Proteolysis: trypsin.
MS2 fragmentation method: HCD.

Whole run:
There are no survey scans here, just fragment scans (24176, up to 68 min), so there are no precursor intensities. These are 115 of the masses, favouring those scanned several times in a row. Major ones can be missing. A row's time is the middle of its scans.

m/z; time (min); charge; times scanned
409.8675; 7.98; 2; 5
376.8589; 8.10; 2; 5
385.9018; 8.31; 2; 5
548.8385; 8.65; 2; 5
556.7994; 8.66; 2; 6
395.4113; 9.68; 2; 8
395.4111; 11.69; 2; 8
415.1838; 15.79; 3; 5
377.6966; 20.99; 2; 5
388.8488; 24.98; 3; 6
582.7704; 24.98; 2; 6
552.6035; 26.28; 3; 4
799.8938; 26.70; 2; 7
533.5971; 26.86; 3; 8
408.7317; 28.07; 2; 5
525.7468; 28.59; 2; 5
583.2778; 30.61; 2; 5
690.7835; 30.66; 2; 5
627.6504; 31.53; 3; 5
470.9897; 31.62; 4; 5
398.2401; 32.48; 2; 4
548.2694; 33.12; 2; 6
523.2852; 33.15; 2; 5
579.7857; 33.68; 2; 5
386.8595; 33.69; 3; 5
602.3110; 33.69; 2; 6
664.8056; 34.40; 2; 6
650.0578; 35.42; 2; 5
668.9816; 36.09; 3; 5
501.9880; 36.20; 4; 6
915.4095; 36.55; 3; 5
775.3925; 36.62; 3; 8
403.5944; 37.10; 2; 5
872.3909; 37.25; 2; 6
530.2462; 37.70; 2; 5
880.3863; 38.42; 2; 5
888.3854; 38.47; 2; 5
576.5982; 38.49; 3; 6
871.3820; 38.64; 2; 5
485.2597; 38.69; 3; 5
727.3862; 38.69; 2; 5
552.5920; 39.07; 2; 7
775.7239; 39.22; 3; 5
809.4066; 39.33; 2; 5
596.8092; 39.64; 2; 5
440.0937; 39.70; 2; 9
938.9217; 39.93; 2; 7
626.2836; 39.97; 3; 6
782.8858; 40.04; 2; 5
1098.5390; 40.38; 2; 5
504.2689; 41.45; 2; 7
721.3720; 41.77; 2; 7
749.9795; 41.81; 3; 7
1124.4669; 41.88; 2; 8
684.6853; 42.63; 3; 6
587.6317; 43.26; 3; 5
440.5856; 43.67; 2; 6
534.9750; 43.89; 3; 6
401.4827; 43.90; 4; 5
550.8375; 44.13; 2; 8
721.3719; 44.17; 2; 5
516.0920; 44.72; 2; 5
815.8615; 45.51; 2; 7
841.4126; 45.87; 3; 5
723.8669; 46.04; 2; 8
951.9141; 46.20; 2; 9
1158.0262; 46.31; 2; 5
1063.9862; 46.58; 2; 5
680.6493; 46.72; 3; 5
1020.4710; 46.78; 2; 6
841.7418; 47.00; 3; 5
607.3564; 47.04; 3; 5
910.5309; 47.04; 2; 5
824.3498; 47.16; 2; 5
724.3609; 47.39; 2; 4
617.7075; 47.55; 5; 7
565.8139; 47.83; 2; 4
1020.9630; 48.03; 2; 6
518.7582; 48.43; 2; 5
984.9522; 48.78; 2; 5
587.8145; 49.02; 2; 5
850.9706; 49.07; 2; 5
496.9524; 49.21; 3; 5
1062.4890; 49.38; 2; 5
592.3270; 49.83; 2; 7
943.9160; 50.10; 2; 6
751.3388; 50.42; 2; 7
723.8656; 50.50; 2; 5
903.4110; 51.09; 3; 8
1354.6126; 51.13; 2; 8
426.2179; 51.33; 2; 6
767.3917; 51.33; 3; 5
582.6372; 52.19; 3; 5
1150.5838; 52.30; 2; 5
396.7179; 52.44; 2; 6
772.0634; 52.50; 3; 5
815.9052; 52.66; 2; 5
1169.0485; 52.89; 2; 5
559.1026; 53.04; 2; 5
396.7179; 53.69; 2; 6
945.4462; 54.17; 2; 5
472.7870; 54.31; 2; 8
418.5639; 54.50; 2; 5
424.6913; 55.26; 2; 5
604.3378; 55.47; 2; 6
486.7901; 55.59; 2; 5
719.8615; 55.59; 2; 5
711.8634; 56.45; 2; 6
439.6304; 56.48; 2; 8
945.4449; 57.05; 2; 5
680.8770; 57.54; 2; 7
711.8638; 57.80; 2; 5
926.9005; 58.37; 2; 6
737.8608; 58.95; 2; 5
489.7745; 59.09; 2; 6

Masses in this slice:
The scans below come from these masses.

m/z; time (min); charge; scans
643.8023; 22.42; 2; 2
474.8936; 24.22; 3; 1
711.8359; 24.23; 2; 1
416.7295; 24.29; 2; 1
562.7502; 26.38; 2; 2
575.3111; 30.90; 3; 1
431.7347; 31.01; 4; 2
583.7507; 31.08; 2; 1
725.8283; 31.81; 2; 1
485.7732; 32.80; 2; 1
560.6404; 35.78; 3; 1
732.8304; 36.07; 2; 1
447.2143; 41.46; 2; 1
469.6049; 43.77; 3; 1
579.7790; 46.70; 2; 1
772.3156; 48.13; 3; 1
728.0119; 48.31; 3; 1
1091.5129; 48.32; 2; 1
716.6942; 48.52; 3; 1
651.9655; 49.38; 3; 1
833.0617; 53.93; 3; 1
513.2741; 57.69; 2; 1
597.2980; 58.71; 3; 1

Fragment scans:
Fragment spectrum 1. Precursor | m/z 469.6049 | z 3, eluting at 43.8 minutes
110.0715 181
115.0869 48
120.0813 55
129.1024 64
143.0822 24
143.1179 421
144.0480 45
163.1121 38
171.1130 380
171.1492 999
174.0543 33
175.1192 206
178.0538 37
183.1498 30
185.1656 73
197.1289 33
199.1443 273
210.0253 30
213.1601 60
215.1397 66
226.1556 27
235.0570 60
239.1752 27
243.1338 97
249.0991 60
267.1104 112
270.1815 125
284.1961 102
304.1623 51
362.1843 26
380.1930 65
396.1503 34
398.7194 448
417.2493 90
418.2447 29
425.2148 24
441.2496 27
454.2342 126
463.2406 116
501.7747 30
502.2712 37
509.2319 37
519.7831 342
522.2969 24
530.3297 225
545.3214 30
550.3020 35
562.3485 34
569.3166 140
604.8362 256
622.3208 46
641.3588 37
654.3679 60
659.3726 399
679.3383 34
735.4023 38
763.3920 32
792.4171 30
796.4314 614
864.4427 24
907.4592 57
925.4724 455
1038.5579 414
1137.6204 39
Top hit: VVAVLEHELIER
Est. probability: 99%
Marked peaks:
110.0715 181 imm H
115.0869 48 unknown
120.0813 55 unknown
129.1024 64 unknown
143.0822 24 unknown
143.1179 421 int(VA-CO)
144.0480 45 unknown
163.1121 38 unknown
171.1130 380 int(VA)
171.1492 999 a2
174.0543 33 unknown
175.1192 206 y1
178.0538 37 unknown
183.1498 30 unknown
185.1656 73 int(VL-CO)
197.1289 33 unknown
199.1443 273 b2
210.0253 30 unknown
213.1601 60 int(VL)
215.1397 66 int(LE-CO)
226.1556 27 unknown
235.0570 60 unknown
239.1752 27 unknown
243.1338 97 int(LE)
249.0991 60 int(EH-H2O)
267.1104 112 int(EH)
270.1815 125 b3
284.1961 102 int(AVL)
304.1623 51 y2
362.1843 26 int(LEH-H2O)
380.1930 65 int(LEH)
396.1503 34 int(EHE)
398.7194 448 y6^2
417.2493 90 y3
418.2447 29 unknown
425.2148 24 unknown
441.2496 27 unknown
454.2342 126 y7-H2O^2
463.2406 116 y7^2
501.7747 30 unknown
502.2712 37 unknown
509.2319 37 int(LEHE)
519.7831 342 y8^2
522.2969 24 unknown
530.3297 225 y4
545.3214 30 unknown
550.3020 35 unknown
562.3485 34 unknown
569.3166 140 y9^2
604.8362 256 y10^2
622.3208 46 unknown
641.3588 37 y5-H2O
654.3679 60 y11^2
659.3726 399 y5
679.3383 34 unknown
735.4023 38 unknown
763.3920 32 unknown
792.4171 30 unknown
796.4314 614 y6
864.4427 24 unknown
907.4592 57 y7-H2O
925.4724 455 y7
1038.5579 414 y8
1137.6204 39 y9

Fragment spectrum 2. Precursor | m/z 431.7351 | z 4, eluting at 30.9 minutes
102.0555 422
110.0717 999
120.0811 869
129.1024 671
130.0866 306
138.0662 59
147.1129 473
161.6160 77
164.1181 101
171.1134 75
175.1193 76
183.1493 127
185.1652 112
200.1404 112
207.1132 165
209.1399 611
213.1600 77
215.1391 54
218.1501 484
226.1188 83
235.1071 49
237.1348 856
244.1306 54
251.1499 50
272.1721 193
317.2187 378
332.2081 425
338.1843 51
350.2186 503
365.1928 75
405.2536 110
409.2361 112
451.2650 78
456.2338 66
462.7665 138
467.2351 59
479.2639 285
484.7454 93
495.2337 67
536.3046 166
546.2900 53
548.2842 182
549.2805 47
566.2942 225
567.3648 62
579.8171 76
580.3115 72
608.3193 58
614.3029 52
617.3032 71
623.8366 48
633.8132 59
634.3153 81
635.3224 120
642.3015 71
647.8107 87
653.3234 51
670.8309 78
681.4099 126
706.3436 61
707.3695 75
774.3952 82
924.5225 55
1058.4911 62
Top hit: HVIESSFDKNHIVAK
Est. probability: 99%
Marked peaks:
102.0555 422 imm E
110.0717 999 imm H
120.0811 869 imm F
129.1024 671 y1-H2O
130.0866 306 y1-NH3
138.0662 59 unknown
147.1129 473 y1
161.6160 77 unknown
164.1181 101 unknown
171.1134 75 int(VA)
175.1193 76 unknown
183.1493 127 unknown
185.1652 112 int(VI-CO)
200.1404 112 y2-H2O
207.1132 165 int(SF-CO)
209.1399 611 a2
213.1600 77 int(VI)
215.1391 54 unknown
218.1501 484 y2
226.1188 83 unknown
235.1071 49 int(SF)
237.1348 856 b2
244.1306 54 int(DK)
251.1499 50 int(HI)
272.1721 193 unknown
317.2187 378 y3
332.2081 425 b3-H2O
338.1843 51 unknown
350.2186 503 b3
365.1928 75 int(NHI)
405.2536 110 y7^2
409.2361 112 unknown
451.2650 78 a4
456.2338 66 unknown
462.7665 138 y8^2
467.2351 59 unknown
479.2639 285 b4
484.7454 93 unknown
495.2337 67 int(DKNH)
536.3046 166 y9^2
546.2900 53 unknown
548.2842 182 b5-H2O
549.2805 47 unknown
566.2942 225 b5
567.3648 62 y5
579.8171 76 y10^2
580.3115 72 unknown
608.3193 58 unknown
614.3029 52 unknown
617.3032 71 unknown
623.8366 48 unknown
633.8132 59 unknown
634.3153 81 unknown
635.3224 120 unknown
642.3015 71 unknown
647.8107 87 b11^2
653.3234 51 b6
670.8309 78 unknown
681.4099 126 y6
706.3436 61 unknown
707.3695 75 unknown
774.3952 82 unknown
924.5225 55 y8
1058.4911 62 unknown

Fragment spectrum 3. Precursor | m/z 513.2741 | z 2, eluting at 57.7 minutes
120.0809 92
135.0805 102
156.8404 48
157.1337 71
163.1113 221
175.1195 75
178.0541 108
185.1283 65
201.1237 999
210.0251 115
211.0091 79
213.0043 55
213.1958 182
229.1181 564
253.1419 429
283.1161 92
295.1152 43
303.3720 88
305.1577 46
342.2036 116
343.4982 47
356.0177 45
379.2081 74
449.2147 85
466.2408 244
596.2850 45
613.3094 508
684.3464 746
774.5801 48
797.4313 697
Top hit: DILAFSGFR
Est. probability: 99%
Marked peaks:
120.0809 92 imm F
135.0805 102 unknown
156.8404 48 unknown
157.1337 71 int(LA-CO)
163.1113 221 unknown
175.1195 75 y1
178.0541 108 unknown
185.1283 65 int(LA)
201.1237 999 a2
210.0251 115 unknown
211.0091 79 unknown
213.0043 55 unknown
213.1958 182 unknown
229.1181 564 b2
253.1419 429 unknown
283.1161 92 unknown
295.1152 43 unknown
303.3720 88 unknown
305.1577 46 y2-NH3
342.2036 116 b3
343.4982 47 unknown
356.0177 45 unknown
379.2081 74 y3
449.2147 85 y4-NH3
466.2408 244 y4
596.2850 45 y5-NH3
613.3094 508 y5
684.3464 746 y6
774.5801 48 unknown
797.4313 697 y7

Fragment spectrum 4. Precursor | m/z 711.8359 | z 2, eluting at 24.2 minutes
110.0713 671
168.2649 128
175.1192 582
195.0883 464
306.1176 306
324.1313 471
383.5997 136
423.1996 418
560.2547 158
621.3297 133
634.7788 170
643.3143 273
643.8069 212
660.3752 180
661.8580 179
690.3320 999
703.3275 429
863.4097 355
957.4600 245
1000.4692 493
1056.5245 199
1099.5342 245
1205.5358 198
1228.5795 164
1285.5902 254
Top hit: HGEVHC(cam)GTNVR(cit)R
Est. probability: 99%
Marked peaks:
110.0713 671 imm H
168.2649 128 unknown
175.1192 582 y1
195.0883 464 b2
306.1176 306 b3-H2O
324.1313 471 b3
383.5997 136 unknown
423.1996 418 b4
560.2547 158 b5
621.3297 133 unknown
634.7788 170 unknown
643.3143 273 y11^2
643.8069 212 unknown
660.3752 180 unknown
661.8580 179 unknown
690.3320 999 unknown
703.3275 429 parent-NH3^2
863.4097 355 y7
957.4600 245 unknown
1000.4692 493 y8
1056.5245 199 unknown
1099.5342 245 y9
1205.5358 198 unknown
1228.5795 164 y10
1285.5902 254 y11

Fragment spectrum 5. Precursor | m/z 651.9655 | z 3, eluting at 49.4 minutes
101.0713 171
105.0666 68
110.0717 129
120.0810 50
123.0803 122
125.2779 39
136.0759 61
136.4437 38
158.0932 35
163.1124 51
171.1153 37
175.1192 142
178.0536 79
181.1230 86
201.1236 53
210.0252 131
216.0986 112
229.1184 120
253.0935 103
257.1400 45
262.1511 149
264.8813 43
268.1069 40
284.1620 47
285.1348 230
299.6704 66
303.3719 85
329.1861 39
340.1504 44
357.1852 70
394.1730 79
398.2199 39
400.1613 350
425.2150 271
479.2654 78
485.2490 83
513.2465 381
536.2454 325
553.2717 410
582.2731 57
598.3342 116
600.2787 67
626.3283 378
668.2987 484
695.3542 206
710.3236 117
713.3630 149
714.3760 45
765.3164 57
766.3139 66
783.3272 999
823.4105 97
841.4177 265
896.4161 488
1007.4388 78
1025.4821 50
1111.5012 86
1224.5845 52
Top hit: not identified

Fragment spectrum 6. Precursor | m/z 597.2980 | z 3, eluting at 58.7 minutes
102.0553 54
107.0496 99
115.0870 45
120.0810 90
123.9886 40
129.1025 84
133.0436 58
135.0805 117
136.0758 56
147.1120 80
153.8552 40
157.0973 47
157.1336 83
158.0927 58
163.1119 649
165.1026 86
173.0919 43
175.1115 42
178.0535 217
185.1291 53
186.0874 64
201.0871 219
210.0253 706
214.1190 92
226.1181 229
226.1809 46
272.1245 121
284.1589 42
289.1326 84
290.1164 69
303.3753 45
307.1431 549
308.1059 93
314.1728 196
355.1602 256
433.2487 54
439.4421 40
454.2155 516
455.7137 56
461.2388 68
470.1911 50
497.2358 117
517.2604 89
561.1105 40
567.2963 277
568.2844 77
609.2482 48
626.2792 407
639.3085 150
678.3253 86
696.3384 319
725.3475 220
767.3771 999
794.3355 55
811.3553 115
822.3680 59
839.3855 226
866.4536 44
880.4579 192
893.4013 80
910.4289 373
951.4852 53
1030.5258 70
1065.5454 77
Top hit: VGDPQEVNAIAELFC(cam)K
Est. probability: 99%
Marked peaks:
102.0553 54 imm E
107.0496 99 unknown
115.0870 45 unknown
120.0810 90 imm F
123.9886 40 unknown
129.1025 84 a2
133.0436 58 imm C(cam)
135.0805 117 unknown
136.0758 56 unknown
147.1120 80 y1
153.8552 40 unknown
157.0973 47 b2
157.1336 83 int(AI-CO)
158.0927 58 int(NA-CO)
163.1119 649 unknown
165.1026 86 unknown
173.0919 43 int(AE-CO)
175.1115 42 unknown
178.0535 217 unknown
185.1291 53 int(AI)
186.0874 64 int(NA)
201.0871 219 int(AE)
210.0253 706 unknown
214.1190 92 int(VN)
226.1181 229 int(PQ)
226.1809 46 unknown
272.1245 121 b3
284.1589 42 unknown
289.1326 84 y2-H2O
290.1164 69 y2-NH3
303.3753 45 unknown
307.1431 549 y2
308.1059 93 int(FC(cam))
314.1728 196 int(IAE)
355.1602 256 int(PQE)
433.2487 54 unknown
439.4421 40 unknown
454.2155 516 y3
455.7137 56 unknown
461.2388 68 int(AELF)
470.1911 50 int(DPQE)
497.2358 117 b5
517.2604 89 unknown
561.1105 40 unknown
567.2963 277 y4
568.2844 77 unknown
609.2482 48 b6-NH3
626.2792 407 b6
639.3085 150 int(PQEVNA)
678.3253 86 y5-H2O
696.3384 319 y5
725.3475 220 b7
767.3771 999 y6
794.3355 55 unknown
811.3553 115 unknown
822.3680 59 b8-NH3
839.3855 226 b8
866.4536 44 unknown
880.4579 192 y7
893.4013 80 b9-NH3
910.4289 373 b9
951.4852 53 unknown
1030.5258 70 unknown
1065.5454 77 y9

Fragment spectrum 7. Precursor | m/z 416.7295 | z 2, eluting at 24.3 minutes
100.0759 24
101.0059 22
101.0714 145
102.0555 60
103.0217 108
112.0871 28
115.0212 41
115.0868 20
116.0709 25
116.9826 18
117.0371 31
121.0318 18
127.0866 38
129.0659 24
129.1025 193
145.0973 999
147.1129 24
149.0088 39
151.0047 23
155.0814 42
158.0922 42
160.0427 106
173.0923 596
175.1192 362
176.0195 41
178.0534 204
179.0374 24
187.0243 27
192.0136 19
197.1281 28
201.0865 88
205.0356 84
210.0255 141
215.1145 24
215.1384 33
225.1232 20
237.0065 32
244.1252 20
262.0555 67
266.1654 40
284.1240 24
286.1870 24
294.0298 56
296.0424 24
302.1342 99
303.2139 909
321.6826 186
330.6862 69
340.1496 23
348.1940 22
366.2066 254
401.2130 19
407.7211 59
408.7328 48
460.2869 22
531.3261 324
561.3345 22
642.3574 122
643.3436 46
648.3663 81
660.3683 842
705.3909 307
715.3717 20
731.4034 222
Top hit: TAEDLRK
Est. probability: 35%
Also possible: TAEDIRK 35%; TAELDRK 15%
Marked peaks, assuming the first:
100.0759 24 unknown
101.0059 22 unknown
101.0714 145 unknown
102.0555 60 imm E
103.0217 108 unknown
112.0871 28 imm R-NH3
115.0212 41 unknown
115.0868 20 unknown
116.0709 25 unknown
116.9826 18 unknown
117.0371 31 unknown
121.0318 18 unknown
127.0866 38 unknown
129.0659 24 unknown
129.1025 193 y1-H2O
145.0973 999 a2
147.1129 24 y1
149.0088 39 unknown
151.0047 23 unknown
155.0814 42 b2-H2O
158.0922 42 unknown
160.0427 106 unknown
173.0923 596 b2
175.1192 362 unknown
176.0195 41 unknown
178.0534 204 unknown
179.0374 24 unknown
187.0243 27 unknown
192.0136 19 unknown
197.1281 28 unknown
201.0865 88 int(AE)
205.0356 84 unknown
210.0255 141 unknown
215.1145 24 unknown
215.1384 33 unknown
225.1232 20 unknown
237.0065 32 unknown
244.1252 20 unknown
262.0555 67 unknown
266.1654 40 y4^2
284.1240 24 b3-H2O
286.1870 24 y2-NH3
294.0298 56 unknown
296.0424 24 unknown
302.1342 99 b3
303.2139 909 y2
321.6826 186 y5-H2O^2
330.6862 69 y5^2
340.1496 23 unknown
348.1940 22 unknown
366.2066 254 y6^2
401.2130 19 unknown
407.7211 59 parent-H2O^2
408.7328 48 unknown
460.2869 22 unknown
531.3261 324 y4
561.3345 22 unknown
642.3574 122 y5-H2O
643.3436 46 y5-NH3
648.3663 81 unknown
660.3683 842 y5
705.3909 307 unknown
715.3717 20 unknown
731.4034 222 y6

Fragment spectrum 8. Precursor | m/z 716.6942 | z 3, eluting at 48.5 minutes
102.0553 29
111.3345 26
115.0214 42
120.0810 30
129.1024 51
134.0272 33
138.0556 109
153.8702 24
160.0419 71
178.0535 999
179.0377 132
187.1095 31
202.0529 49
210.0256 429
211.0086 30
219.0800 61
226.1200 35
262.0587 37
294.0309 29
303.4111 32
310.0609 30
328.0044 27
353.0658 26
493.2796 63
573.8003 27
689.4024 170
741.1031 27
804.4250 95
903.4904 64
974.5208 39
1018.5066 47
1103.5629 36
Top hit: AM(ox)PQTGTGVSVEAVDPVFQAK
Est. probability: 90%
Marked peaks:
102.0553 29 imm E
111.3345 26 unknown
115.0214 42 unknown
120.0810 30 imm F
129.1024 51 y1-H2O
134.0272 33 unknown
138.0556 109 unknown
153.8702 24 unknown
160.0419 71 unknown
178.0535 999 unknown
179.0377 132 unknown
187.1095 31 unknown
202.0529 49 unknown
210.0256 429 unknown
211.0086 30 unknown
219.0800 61 b2
226.1200 35 unknown
262.0587 37 unknown
294.0309 29 unknown
303.4111 32 unknown
310.0609 30 unknown
328.0044 27 unknown
353.0658 26 unknown
493.2796 63 y4
573.8003 27 unknown
689.4024 170 y6
741.1031 27 unknown
804.4250 95 y7
903.4904 64 y8
974.5208 39 y9
1018.5066 47 unknown
1103.5629 36 y10

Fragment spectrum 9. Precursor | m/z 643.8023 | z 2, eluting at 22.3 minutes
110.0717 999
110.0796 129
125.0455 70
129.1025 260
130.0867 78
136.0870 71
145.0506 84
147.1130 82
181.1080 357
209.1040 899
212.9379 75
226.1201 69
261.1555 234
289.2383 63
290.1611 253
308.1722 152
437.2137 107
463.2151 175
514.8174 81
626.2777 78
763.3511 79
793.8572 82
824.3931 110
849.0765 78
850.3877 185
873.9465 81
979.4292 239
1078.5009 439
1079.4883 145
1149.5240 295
Top hit: HAVESTAQSDNK
Est. probability: 99%
Marked peaks:
110.0717 999 imm H
110.0796 129 unknown
125.0455 70 unknown
129.1025 260 y1-H2O
130.0867 78 y1-NH3
136.0870 71 unknown
145.0506 84 unknown
147.1130 82 y1
181.1080 357 a2
209.1040 899 b2
212.9379 75 unknown
226.1201 69 unknown
261.1555 234 y2
289.2383 63 unknown
290.1611 253 b3-H2O
308.1722 152 b3
437.2137 107 b4
463.2151 175 y4
514.8174 81 unknown
626.2777 78 unknown
763.3511 79 y7
793.8572 82 unknown
824.3931 110 b8
849.0765 78 unknown
850.3877 185 y8
873.9465 81 unknown
979.4292 239 y9
1078.5009 439 y10
1079.4883 145 unknown
1149.5240 295 y11

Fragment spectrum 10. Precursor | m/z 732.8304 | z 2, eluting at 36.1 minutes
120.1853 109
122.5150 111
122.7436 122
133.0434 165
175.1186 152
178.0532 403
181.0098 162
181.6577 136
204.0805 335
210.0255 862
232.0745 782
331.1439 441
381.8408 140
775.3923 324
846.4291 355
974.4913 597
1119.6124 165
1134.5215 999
Top hit: C(cam)AVC(cam)GAAASAELER
Est. probability: 90%
Marked peaks:
120.1853 109 unknown
122.5150 111 unknown
122.7436 122 unknown
133.0434 165 a1
175.1186 152 y1
178.0532 403 unknown
181.0098 162 unknown
181.6577 136 unknown
204.0805 335 a2
210.0255 862 unknown
232.0745 782 b2
331.1439 441 b3
381.8408 140 unknown
775.3923 324 y7
846.4291 355 y8
974.4913 597 y10
1119.6124 165 unknown
1134.5215 999 y11

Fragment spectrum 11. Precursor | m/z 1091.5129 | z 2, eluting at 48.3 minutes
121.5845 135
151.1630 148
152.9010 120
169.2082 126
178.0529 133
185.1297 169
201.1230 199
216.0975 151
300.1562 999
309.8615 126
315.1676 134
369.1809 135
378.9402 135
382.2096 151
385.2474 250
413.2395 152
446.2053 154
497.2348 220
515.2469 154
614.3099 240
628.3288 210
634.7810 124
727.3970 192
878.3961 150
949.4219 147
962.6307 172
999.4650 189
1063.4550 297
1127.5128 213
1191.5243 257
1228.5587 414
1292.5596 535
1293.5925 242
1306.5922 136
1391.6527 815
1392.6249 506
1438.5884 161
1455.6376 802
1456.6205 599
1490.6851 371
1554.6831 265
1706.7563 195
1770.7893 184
Top hit: IADISQVYTQNAEM(ox)RPLGC(cam)
Est. probability: 99%
Marked peaks:
121.5845 135 unknown
151.1630 148 unknown
152.9010 120 unknown
169.2082 126 unknown
178.0529 133 unknown
185.1297 169 b2
201.1230 199 int(IS)
216.0975 151 int(SQ)
300.1562 999 b3
309.8615 126 unknown
315.1676 134 int(SQV)
369.1809 135 unknown
378.9402 135 unknown
382.2096 151 unknown
385.2474 250 a4
413.2395 152 b4
446.2053 154 y4
497.2348 220 unknown
515.2469 154 unknown
614.3099 240 unknown
628.3288 210 b6
634.7810 124 unknown
727.3970 192 b7
878.3961 150 y7
949.4219 147 y8
962.6307 172 unknown
999.4650 189 y17^2
1063.4550 297 y9
1127.5128 213 unknown
1191.5243 257 y10
1228.5587 414 unknown
1292.5596 535 y11
1293.5925 242 unknown
1306.5922 136 unknown
1391.6527 815 unknown
1392.6249 506 unknown
1438.5884 161 y12-NH3
1455.6376 802 y12
1456.6205 599 unknown
1490.6851 371 unknown
1554.6831 265 y13
1706.7563 195 unknown
1770.7893 184 unknown

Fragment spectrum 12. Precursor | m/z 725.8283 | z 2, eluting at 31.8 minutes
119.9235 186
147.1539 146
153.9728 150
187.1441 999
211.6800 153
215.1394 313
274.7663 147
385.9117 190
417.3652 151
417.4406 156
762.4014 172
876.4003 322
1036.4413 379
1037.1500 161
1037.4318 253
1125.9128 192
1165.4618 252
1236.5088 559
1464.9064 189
Top hit: TLAEC(cam)DEQETVR
Est. probability: 90%
Marked peaks:
119.9235 186 unknown
147.1539 146 unknown
153.9728 150 unknown
187.1441 999 a2
211.6800 153 unknown
215.1394 313 b2
274.7663 147 unknown
385.9117 190 unknown
417.3652 151 unknown
417.4406 156 unknown
762.4014 172 unknown
876.4003 322 y7
1036.4413 379 y8
1037.1500 161 unknown
1037.4318 253 unknown
1125.9128 192 unknown
1165.4618 252 y9
1236.5088 559 y10
1464.9064 189 unknown

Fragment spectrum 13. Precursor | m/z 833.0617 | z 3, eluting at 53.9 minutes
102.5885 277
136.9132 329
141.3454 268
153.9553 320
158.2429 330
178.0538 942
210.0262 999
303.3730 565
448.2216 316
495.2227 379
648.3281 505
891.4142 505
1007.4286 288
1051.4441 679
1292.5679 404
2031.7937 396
Top hit: VM(ox)ETFQPSAVVLQC(cam)GADSLTGDR
Est. probability: 60%
Marked peaks:
102.5885 277 unknown
136.9132 329 unknown
141.3454 268 unknown
153.9553 320 unknown
158.2429 330 unknown
178.0538 942 unknown
210.0262 999 unknown
303.3730 565 unknown
448.2216 316 unknown
495.2227 379 unknown
648.3281 505 y6
891.4142 505 y9
1007.4286 288 unknown
1051.4441 679 y10
1292.5679 404 unknown
2031.7937 396 unknown

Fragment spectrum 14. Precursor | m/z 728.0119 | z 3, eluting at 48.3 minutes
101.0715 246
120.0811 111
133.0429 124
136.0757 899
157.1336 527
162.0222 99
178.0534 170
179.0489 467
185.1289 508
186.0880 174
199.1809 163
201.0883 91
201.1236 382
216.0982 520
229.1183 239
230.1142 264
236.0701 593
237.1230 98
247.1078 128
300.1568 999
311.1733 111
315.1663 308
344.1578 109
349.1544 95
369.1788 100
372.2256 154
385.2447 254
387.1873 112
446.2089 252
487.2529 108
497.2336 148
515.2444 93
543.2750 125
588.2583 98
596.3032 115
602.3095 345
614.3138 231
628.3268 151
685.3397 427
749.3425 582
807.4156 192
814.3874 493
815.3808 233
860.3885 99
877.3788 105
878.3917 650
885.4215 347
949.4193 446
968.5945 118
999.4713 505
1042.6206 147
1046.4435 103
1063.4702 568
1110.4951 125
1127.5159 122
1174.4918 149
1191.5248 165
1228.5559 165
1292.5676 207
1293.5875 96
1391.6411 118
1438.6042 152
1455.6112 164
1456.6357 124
The same neutral mass as scan 11, at another charge and at about the same time. Shared peaks include scan 11's y4, y7, y8, y9, y10, y11, y12 and y17^2.
Top hit: IADISQVYTQNAEM(ox)RPLGC(cam)
Est. probability: 99%
Marked peaks:
101.0715 246 imm Q
120.0811 111 unknown
133.0429 124 imm C(cam)
136.0757 899 imm Y
157.1336 527 a2
162.0222 99 unknown
178.0534 170 unknown
179.0489 467 y1
185.1289 508 b2
186.0880 174 int(NA)
199.1809 163 unknown
201.0883 91 int(AE)
201.1236 382 int(IS)
216.0982 520 int(SQ)
229.1183 239 int(DI)
230.1142 264 int(TQ)
236.0701 593 y2
237.1230 98 unknown
247.1078 128 unknown
300.1568 999 b3
311.1733 111 unknown
315.1663 308 int(SQV)
344.1578 109 int(TQN)
349.1544 95 y3
369.1788 100 unknown
372.2256 154 unknown
385.2447 254 unknown
387.1873 112 int(ADIS)
446.2089 252 y4
487.2529 108 unknown
497.2336 148 unknown
515.2444 93 unknown
543.2750 125 unknown
588.2583 98 unknown
596.3032 115 unknown
602.3095 345 y5
614.3138 231 unknown
628.3268 151 b6
685.3397 427 unknown
749.3425 582 y6
807.4156 192 unknown
814.3874 493 y7-CH4SO
815.3808 233 unknown
860.3885 99 y7-H2O
877.3788 105 unknown
878.3917 650 y7
885.4215 347 y8-CH4SO
949.4193 446 y8
968.5945 118 unknown
999.4713 505 y17^2
1042.6206 147 unknown
1046.4435 103 y9-NH3
1063.4702 568 y9
1110.4951 125 unknown
1127.5159 122 unknown
1174.4918 149 y10-NH3
1191.5248 165 y10
1228.5559 165 unknown
1292.5676 207 y11
1293.5875 96 unknown
1391.6411 118 y12-CH4SO
1438.6042 152 y12-NH3
1455.6112 164 y12
1456.6357 124 unknown

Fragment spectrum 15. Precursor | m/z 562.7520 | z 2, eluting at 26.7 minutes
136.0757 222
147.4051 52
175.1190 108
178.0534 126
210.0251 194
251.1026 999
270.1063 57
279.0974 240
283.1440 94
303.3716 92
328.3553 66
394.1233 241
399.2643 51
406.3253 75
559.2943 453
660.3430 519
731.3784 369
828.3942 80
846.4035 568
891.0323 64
Top hit: DYDATGQQAR
Est. probability: 99%
Marked peaks:
136.0757 222 imm Y
147.4051 52 unknown
175.1190 108 y1
178.0534 126 unknown
210.0251 194 unknown
251.1026 999 a2
270.1063 57 unknown
279.0974 240 b2
283.1440 94 unknown
303.3716 92 unknown
328.3553 66 unknown
394.1233 241 b3
399.2643 51 unknown
406.3253 75 unknown
559.2943 453 y5
660.3430 519 y6
731.3784 369 y7
828.3942 80 y8-H2O
846.4035 568 y8
891.0323 64 unknown

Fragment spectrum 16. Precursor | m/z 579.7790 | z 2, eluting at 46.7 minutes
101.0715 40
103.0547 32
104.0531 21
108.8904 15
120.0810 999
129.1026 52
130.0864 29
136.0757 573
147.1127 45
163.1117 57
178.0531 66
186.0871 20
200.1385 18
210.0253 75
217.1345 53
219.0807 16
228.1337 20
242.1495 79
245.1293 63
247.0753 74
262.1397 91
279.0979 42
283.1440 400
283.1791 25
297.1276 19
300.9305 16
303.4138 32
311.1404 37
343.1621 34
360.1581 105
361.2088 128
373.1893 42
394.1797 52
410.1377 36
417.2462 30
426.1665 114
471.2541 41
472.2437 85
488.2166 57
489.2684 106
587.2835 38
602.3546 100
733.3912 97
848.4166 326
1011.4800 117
Top hit: FYDMIQVDK
Est. probability: 99%
Marked peaks:
101.0715 40 imm Q
103.0547 32 unknown
104.0531 21 imm M
108.8904 15 unknown
120.0810 999 imm F
129.1026 52 y1-H2O
130.0864 29 y1-NH3
136.0757 573 imm Y
147.1127 45 y1
163.1117 57 unknown
178.0531 66 unknown
186.0871 20 unknown
200.1385 18 int(QV-CO)
210.0253 75 unknown
217.1345 53 unknown
219.0807 16 int(DM-CO)
228.1337 20 int(QV)
242.1495 79 int(IQ)
245.1293 63 unknown
247.0753 74 int(DM)
262.1397 91 y2
279.0979 42 int(YD)
283.1440 400 a2
283.1791 25 unknown
297.1276 19 unknown
300.9305 16 unknown
303.4138 32 unknown
311.1404 37 b2
343.1621 34 int(QVD)
360.1581 105 int(DMI)
361.2088 128 y3
373.1893 42 int(MIQ)
394.1797 52 unknown
410.1377 36 int(YDM)
417.2462 30 unknown
426.1665 114 b3
471.2541 41 y4-H2O
472.2437 85 y4-NH3
488.2166 57 int(DMIQ)
489.2684 106 y4
587.2835 38 unknown
602.3546 100 y5
733.3912 97 y6
848.4166 326 y7
1011.4800 117 y8

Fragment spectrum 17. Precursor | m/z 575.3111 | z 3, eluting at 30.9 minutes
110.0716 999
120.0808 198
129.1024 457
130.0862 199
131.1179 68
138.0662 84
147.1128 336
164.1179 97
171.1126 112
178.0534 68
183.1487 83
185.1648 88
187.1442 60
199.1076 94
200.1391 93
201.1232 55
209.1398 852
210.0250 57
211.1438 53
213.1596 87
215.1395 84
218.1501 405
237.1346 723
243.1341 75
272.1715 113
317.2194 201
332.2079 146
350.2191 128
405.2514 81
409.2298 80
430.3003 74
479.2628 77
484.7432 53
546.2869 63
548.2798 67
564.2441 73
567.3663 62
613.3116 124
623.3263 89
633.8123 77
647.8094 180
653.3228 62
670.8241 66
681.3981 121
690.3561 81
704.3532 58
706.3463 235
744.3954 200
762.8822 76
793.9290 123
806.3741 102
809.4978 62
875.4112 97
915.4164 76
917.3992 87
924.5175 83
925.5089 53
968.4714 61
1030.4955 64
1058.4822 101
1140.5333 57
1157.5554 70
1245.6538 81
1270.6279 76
Same neutral mass as scan 2, at another charge and at about the same time. The peaks in common include scan 2's b11^2, y1, y2, y3, y5, y6, y7^2 and y8.
Top hit: HVIESSFDKNHIVAK
Est. probability: 99%
Marked peaks:
110.0716 999 imm H
120.0808 198 imm F
129.1024 457 y1-H2O
130.0862 199 y1-NH3
131.1179 68 unknown
138.0662 84 unknown
147.1128 336 y1
164.1179 97 unknown
171.1126 112 int(VA)
178.0534 68 unknown
183.1487 83 unknown
185.1648 88 int(VI-CO)
187.1442 60 unknown
199.1076 94 unknown
200.1391 93 y2-H2O
201.1232 55 y2-NH3
209.1398 852 a2
210.0250 57 unknown
211.1438 53 unknown
213.1596 87 int(VI)
215.1395 84 int(IE-CO)
218.1501 405 y2
237.1346 723 b2
243.1341 75 int(IE)
272.1715 113 unknown
317.2194 201 y3
332.2079 146 b3-H2O
350.2191 128 b3
405.2514 81 y7^2
409.2298 80 unknown
430.3003 74 y4
479.2628 77 b4
484.7432 53 unknown
546.2869 63 unknown
548.2798 67 b5-H2O
564.2441 73 unknown
567.3663 62 y5
613.3116 124 unknown
623.3263 89 y11^2
633.8123 77 unknown
647.8094 180 b11^2
653.3228 62 b6
670.8241 66 unknown
681.3981 121 y6
690.3561 81 unknown
704.3532 58 b12^2
706.3463 235 unknown
744.3954 200 y13^2
762.8822 76 unknown
793.9290 123 y14^2
806.3741 102 unknown
809.4978 62 y7
875.4112 97 unknown
915.4164 76 b8
917.3992 87 unknown
924.5175 83 y8
925.5089 53 unknown
968.4714 61 unknown
1030.4955 64 unknown
1058.4822 101 unknown
1140.5333 57 b10-NH3
1157.5554 70 b10
1245.6538 81 y11
1270.6279 76 unknown

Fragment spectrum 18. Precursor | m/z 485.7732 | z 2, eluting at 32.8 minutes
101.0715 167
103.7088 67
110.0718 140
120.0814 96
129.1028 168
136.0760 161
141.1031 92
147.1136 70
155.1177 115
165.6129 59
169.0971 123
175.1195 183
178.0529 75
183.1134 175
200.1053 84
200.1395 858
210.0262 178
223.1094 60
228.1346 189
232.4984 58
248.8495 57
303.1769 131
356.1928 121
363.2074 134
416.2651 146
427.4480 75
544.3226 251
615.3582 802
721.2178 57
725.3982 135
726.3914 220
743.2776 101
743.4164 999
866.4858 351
Top hit: NLQAQLQR
Est. probability: 99%
Marked peaks:
101.0715 167 imm Q
103.7088 67 unknown
110.0718 140 unknown
120.0814 96 unknown
129.1028 168 unknown
136.0760 161 unknown
141.1031 92 unknown
147.1136 70 unknown
155.1177 115 unknown
165.6129 59 unknown
169.0971 123 unknown
175.1195 183 y1
178.0529 75 unknown
183.1134 175 unknown
200.1053 84 int(QA)
200.1395 858 a2
210.0262 178 unknown
223.1094 60 unknown
228.1346 189 b2
232.4984 58 unknown
248.8495 57 unknown
303.1769 131 y2
356.1928 121 b3
363.2074 134 unknown
416.2651 146 y3
427.4480 75 unknown
544.3226 251 y4
615.3582 802 y5
721.2178 57 unknown
725.3982 135 unknown
726.3914 220 y6-NH3
743.2776 101 unknown
743.4164 999 y6
866.4858 351 unknown

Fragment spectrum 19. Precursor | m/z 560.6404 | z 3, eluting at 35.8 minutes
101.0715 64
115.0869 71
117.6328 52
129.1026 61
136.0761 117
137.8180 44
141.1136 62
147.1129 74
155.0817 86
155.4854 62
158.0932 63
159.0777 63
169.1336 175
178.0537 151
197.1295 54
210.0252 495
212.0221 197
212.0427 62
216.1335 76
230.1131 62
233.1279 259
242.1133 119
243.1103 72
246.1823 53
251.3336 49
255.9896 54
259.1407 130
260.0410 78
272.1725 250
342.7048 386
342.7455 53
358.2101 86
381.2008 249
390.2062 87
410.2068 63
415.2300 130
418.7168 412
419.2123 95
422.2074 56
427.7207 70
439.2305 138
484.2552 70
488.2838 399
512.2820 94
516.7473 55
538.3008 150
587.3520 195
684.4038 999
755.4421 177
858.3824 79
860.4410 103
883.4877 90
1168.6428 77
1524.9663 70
Top hit: TR(cit)VGPPSTGAAPVGGQVK
Est. probability: 90%
Marked peaks:
101.0715 64 imm Q
115.0869 71 unknown
117.6328 52 unknown
129.1026 61 y1-H2O
136.0761 117 unknown
137.8180 44 unknown
141.1136 62 unknown
147.1129 74 y1
155.0817 86 int(GP)
155.4854 62 unknown
158.0932 63 unknown
159.0777 63 int(TG)
169.1336 175 int(PV-CO)
178.0537 151 unknown
197.1295 54 int(PV)
210.0252 495 unknown
212.0221 197 unknown
212.0427 62 unknown
216.1335 76 y4^2
230.1131 62 int(TGA)
233.1279 259 unknown
242.1133 119 b2-NH3
243.1103 72 int(GGQ)
246.1823 53 y2
251.3336 49 unknown
255.9896 54 unknown
259.1407 130 b2
260.0410 78 unknown
272.1725 250 unknown
342.7048 386 y7^2
342.7455 53 unknown
358.2101 86 b3
381.2008 249 unknown
390.2062 87 b8-H2O^2
410.2068 63 unknown
415.2300 130 b4
418.7168 412 b9-H2O^2
419.2123 95 b9-NH3^2
422.2074 56 unknown
427.7207 70 b9^2
439.2305 138 int(PVGGQ)
484.2552 70 unknown
488.2838 399 y5
512.2820 94 b5
516.7473 55 unknown
538.3008 150 int(PVGGQV)
587.3520 195 y6
684.4038 999 y7
755.4421 177 y8
858.3824 79 unknown
860.4410 103 unknown
883.4877 90 y10
1168.6428 77 y13
1524.9663 70 unknown

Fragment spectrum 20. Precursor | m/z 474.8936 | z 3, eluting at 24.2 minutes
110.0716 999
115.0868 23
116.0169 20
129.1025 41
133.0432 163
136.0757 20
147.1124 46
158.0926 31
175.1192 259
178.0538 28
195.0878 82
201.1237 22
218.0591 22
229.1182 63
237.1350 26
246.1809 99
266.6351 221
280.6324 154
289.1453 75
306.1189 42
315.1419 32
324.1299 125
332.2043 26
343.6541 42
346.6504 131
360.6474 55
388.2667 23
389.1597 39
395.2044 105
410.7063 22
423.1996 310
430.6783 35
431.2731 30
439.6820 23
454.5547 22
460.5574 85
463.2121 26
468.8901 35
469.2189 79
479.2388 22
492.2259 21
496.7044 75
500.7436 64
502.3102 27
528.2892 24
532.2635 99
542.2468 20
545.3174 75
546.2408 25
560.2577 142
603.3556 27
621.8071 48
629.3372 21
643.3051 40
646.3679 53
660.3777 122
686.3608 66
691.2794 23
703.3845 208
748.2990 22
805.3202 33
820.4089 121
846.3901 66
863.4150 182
The same neutral mass as scan 4, at another charge and at about the same time. Recurring here: scan 4's b2, b3, b4, b5, y1, y7 and y11^2.
Top hit: HGEVHC(cam)GTNVR(cit)R
Est. probability: 90%
Marked peaks:
110.0716 999 imm H
115.0868 23 unknown
116.0169 20 unknown
129.1025 41 unknown
133.0432 163 imm C(cam)
136.0757 20 unknown
147.1124 46 unknown
158.0926 31 y1-NH3
175.1192 259 y1
178.0538 28 unknown
195.0878 82 b2
201.1237 22 int(EV-CO)
218.0591 22 int(C(cam)G)
229.1182 63 int(EV)
237.1350 26 int(VH)
246.1809 99 unknown
266.6351 221 unknown
280.6324 154 b5^2
289.1453 75 unknown
306.1189 42 b3-H2O
315.1419 32 unknown
324.1299 125 b3
332.2043 26 y2
343.6541 42 unknown
346.6504 131 unknown
360.6474 55 b6^2
388.2667 23 unknown
389.1597 39 b7^2
395.2044 105 a4
410.7063 22 unknown
423.1996 310 b4
430.6783 35 b8-H2O^2
431.2731 30 y3
439.6820 23 b8^2
454.5547 22 unknown
460.5574 85 unknown
463.2121 26 unknown
468.8901 35 parent-H2O^3
469.2189 79 parent-NH3^3
479.2388 22 unknown
492.2259 21 y8-NH3^2
496.7044 75 b9^2
500.7436 64 y8^2
502.3102 27 unknown
528.2892 24 y4-NH3
532.2635 99 a5
542.2468 20 b5-H2O
545.3174 75 y4
546.2408 25 b10^2
560.2577 142 b5
603.3556 27 unknown
621.8071 48 unknown
629.3372 21 y5-NH3
643.3051 40 y11^2
646.3679 53 y5
660.3777 122 unknown
686.3608 66 y6-NH3
691.2794 23 unknown
703.3845 208 y6
748.2990 22 unknown
805.3202 33 unknown
820.4089 121 unknown
846.3901 66 y7-NH3
863.4150 182 y7

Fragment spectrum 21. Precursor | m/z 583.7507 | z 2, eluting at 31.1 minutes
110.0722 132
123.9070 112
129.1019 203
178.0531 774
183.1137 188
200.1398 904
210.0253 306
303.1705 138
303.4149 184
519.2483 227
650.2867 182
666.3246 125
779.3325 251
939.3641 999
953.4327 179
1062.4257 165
Top hit: NIC(cam)EMSEQR
Est. probability: 99%
Marked peaks:
110.0722 132 unknown
123.9070 112 unknown
129.1019 203 unknown
178.0531 774 unknown
183.1137 188 unknown
200.1398 904 a2
210.0253 306 unknown
303.1705 138 unknown
303.4149 184 unknown
519.2483 227 y4
650.2867 182 y5
666.3246 125 unknown
779.3325 251 y6
939.3641 999 y7
953.4327 179 unknown
1062.4257 165 unknown

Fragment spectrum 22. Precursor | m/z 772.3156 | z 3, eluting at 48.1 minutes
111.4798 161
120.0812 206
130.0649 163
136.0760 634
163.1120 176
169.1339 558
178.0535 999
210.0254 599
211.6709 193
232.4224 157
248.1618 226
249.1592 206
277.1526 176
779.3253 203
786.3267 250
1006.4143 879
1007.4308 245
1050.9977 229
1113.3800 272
Top hit: YLSC(cam)ADC(cam)DAGPVGYYDMETK
Est. probability: 90%
Marked peaks:
111.4798 161 unknown
120.0812 206 unknown
130.0649 163 unknown
136.0760 634 imm Y
163.1120 176 unknown
169.1339 558 unknown
178.0535 999 unknown
210.0254 599 unknown
211.6709 193 unknown
232.4224 157 unknown
248.1618 226 y2
249.1592 206 a2
277.1526 176 b2
779.3253 203 unknown
786.3267 250 y6
1006.4143 879 y8
1007.4308 245 unknown
1050.9977 229 unknown
1113.3800 272 b10

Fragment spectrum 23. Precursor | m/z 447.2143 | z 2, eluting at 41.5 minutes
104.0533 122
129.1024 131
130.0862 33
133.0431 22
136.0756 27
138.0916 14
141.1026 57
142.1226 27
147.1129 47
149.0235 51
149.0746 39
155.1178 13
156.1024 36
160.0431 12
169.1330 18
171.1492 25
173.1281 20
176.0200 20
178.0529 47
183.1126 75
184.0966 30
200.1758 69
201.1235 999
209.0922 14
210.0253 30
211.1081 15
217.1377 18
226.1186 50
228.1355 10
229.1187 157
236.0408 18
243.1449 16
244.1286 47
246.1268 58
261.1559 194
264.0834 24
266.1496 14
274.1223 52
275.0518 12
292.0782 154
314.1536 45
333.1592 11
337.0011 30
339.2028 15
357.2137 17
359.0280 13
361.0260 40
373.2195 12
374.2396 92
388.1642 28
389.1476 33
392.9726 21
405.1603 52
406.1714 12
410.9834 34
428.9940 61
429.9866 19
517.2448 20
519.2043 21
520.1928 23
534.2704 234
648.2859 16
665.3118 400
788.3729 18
Top hit: DLMC(cam)LNK
Est. probability: 95%
Marked peaks:
104.0533 122 imm M
129.1024 131 y1-H2O
130.0862 33 y1-NH3
133.0431 22 imm C(cam)
136.0756 27 unknown
138.0916 14 unknown
141.1026 57 unknown
142.1226 27 unknown
147.1129 47 y1
149.0235 51 unknown
149.0746 39 unknown
155.1178 13 unknown
156.1024 36 unknown
160.0431 12 unknown
169.1330 18 unknown
171.1492 25 unknown
173.1281 20 unknown
176.0200 20 unknown
178.0529 47 unknown
183.1126 75 unknown
184.0966 30 unknown
200.1758 69 unknown
201.1235 999 a2
209.0922 14 unknown
210.0253 30 unknown
211.1081 15 b2-H2O
217.1377 18 unknown
226.1186 50 unknown
228.1355 10 int(LN)
229.1187 157 b2
236.0408 18 unknown
243.1449 16 y2-H2O
244.1286 47 y2-NH3
246.1268 58 int(C(cam)L-CO)
261.1559 194 y2
264.0834 24 int(MC(cam)-CO)
266.1496 14 unknown
274.1223 52 int(C(cam)L)
275.0518 12 unknown
292.0782 154 int(MC(cam))
314.1536 45 unknown
333.1592 11 y5^2
337.0011 30 unknown
339.2028 15 unknown
357.2137 17 y3-NH3
359.0280 13 unknown
361.0260 40 unknown
373.2195 12 unknown
374.2396 92 y3
388.1642 28 int(C(cam)LN)
389.1476 33 unknown
392.9726 21 unknown
405.1603 52 int(LMC(cam))
406.1714 12 unknown
410.9834 34 unknown
428.9940 61 unknown
429.9866 19 unknown
517.2448 20 y4-NH3
519.2043 21 int(MC(cam)LN)
520.1928 23 b4
534.2704 234 y4
648.2859 16 y5-NH3
665.3118 400 y5
788.3729 18 unknown

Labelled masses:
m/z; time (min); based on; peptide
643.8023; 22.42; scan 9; HAVESTAQSDNK
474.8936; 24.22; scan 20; HGEVHC(cam)GTNVR(cit)R
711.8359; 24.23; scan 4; HGEVHC(cam)GTNVR(cit)R
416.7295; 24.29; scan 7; TAEDLRK (only a guess)
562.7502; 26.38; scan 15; DYDATGQQAR
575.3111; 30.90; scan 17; HVIESSFDKNHIVAK
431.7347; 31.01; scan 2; HVIESSFDKNHIVAK
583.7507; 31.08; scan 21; NIC(cam)EMSEQR
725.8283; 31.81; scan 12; TLAEC(cam)DEQETVR
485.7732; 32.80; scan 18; NLQAQLQR
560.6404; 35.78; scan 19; TR(cit)VGPPSTGAAPVGGQVK
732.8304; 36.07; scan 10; C(cam)AVC(cam)GAAASAELER
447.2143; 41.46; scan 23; DLMC(cam)LNK
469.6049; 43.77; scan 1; VVAVLEHELIER
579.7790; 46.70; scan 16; FYDMIQVDK
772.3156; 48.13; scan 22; YLSC(cam)ADC(cam)DAGPVGYYDMETK
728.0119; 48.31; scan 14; IADISQVYTQNAEM(ox)RPLGC(cam)
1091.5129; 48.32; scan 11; IADISQVYTQNAEM(ox)RPLGC(cam)
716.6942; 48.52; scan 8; AM(ox)PQTGTGVSVEAVDPVFQAK
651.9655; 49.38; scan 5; no label
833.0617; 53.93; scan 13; VM(ox)ETFQPSAVVLQC(cam)GADSLTGDR (uncertain)
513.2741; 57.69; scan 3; DILAFSGFR
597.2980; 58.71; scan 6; VGDPQEVNAIAELFC(cam)K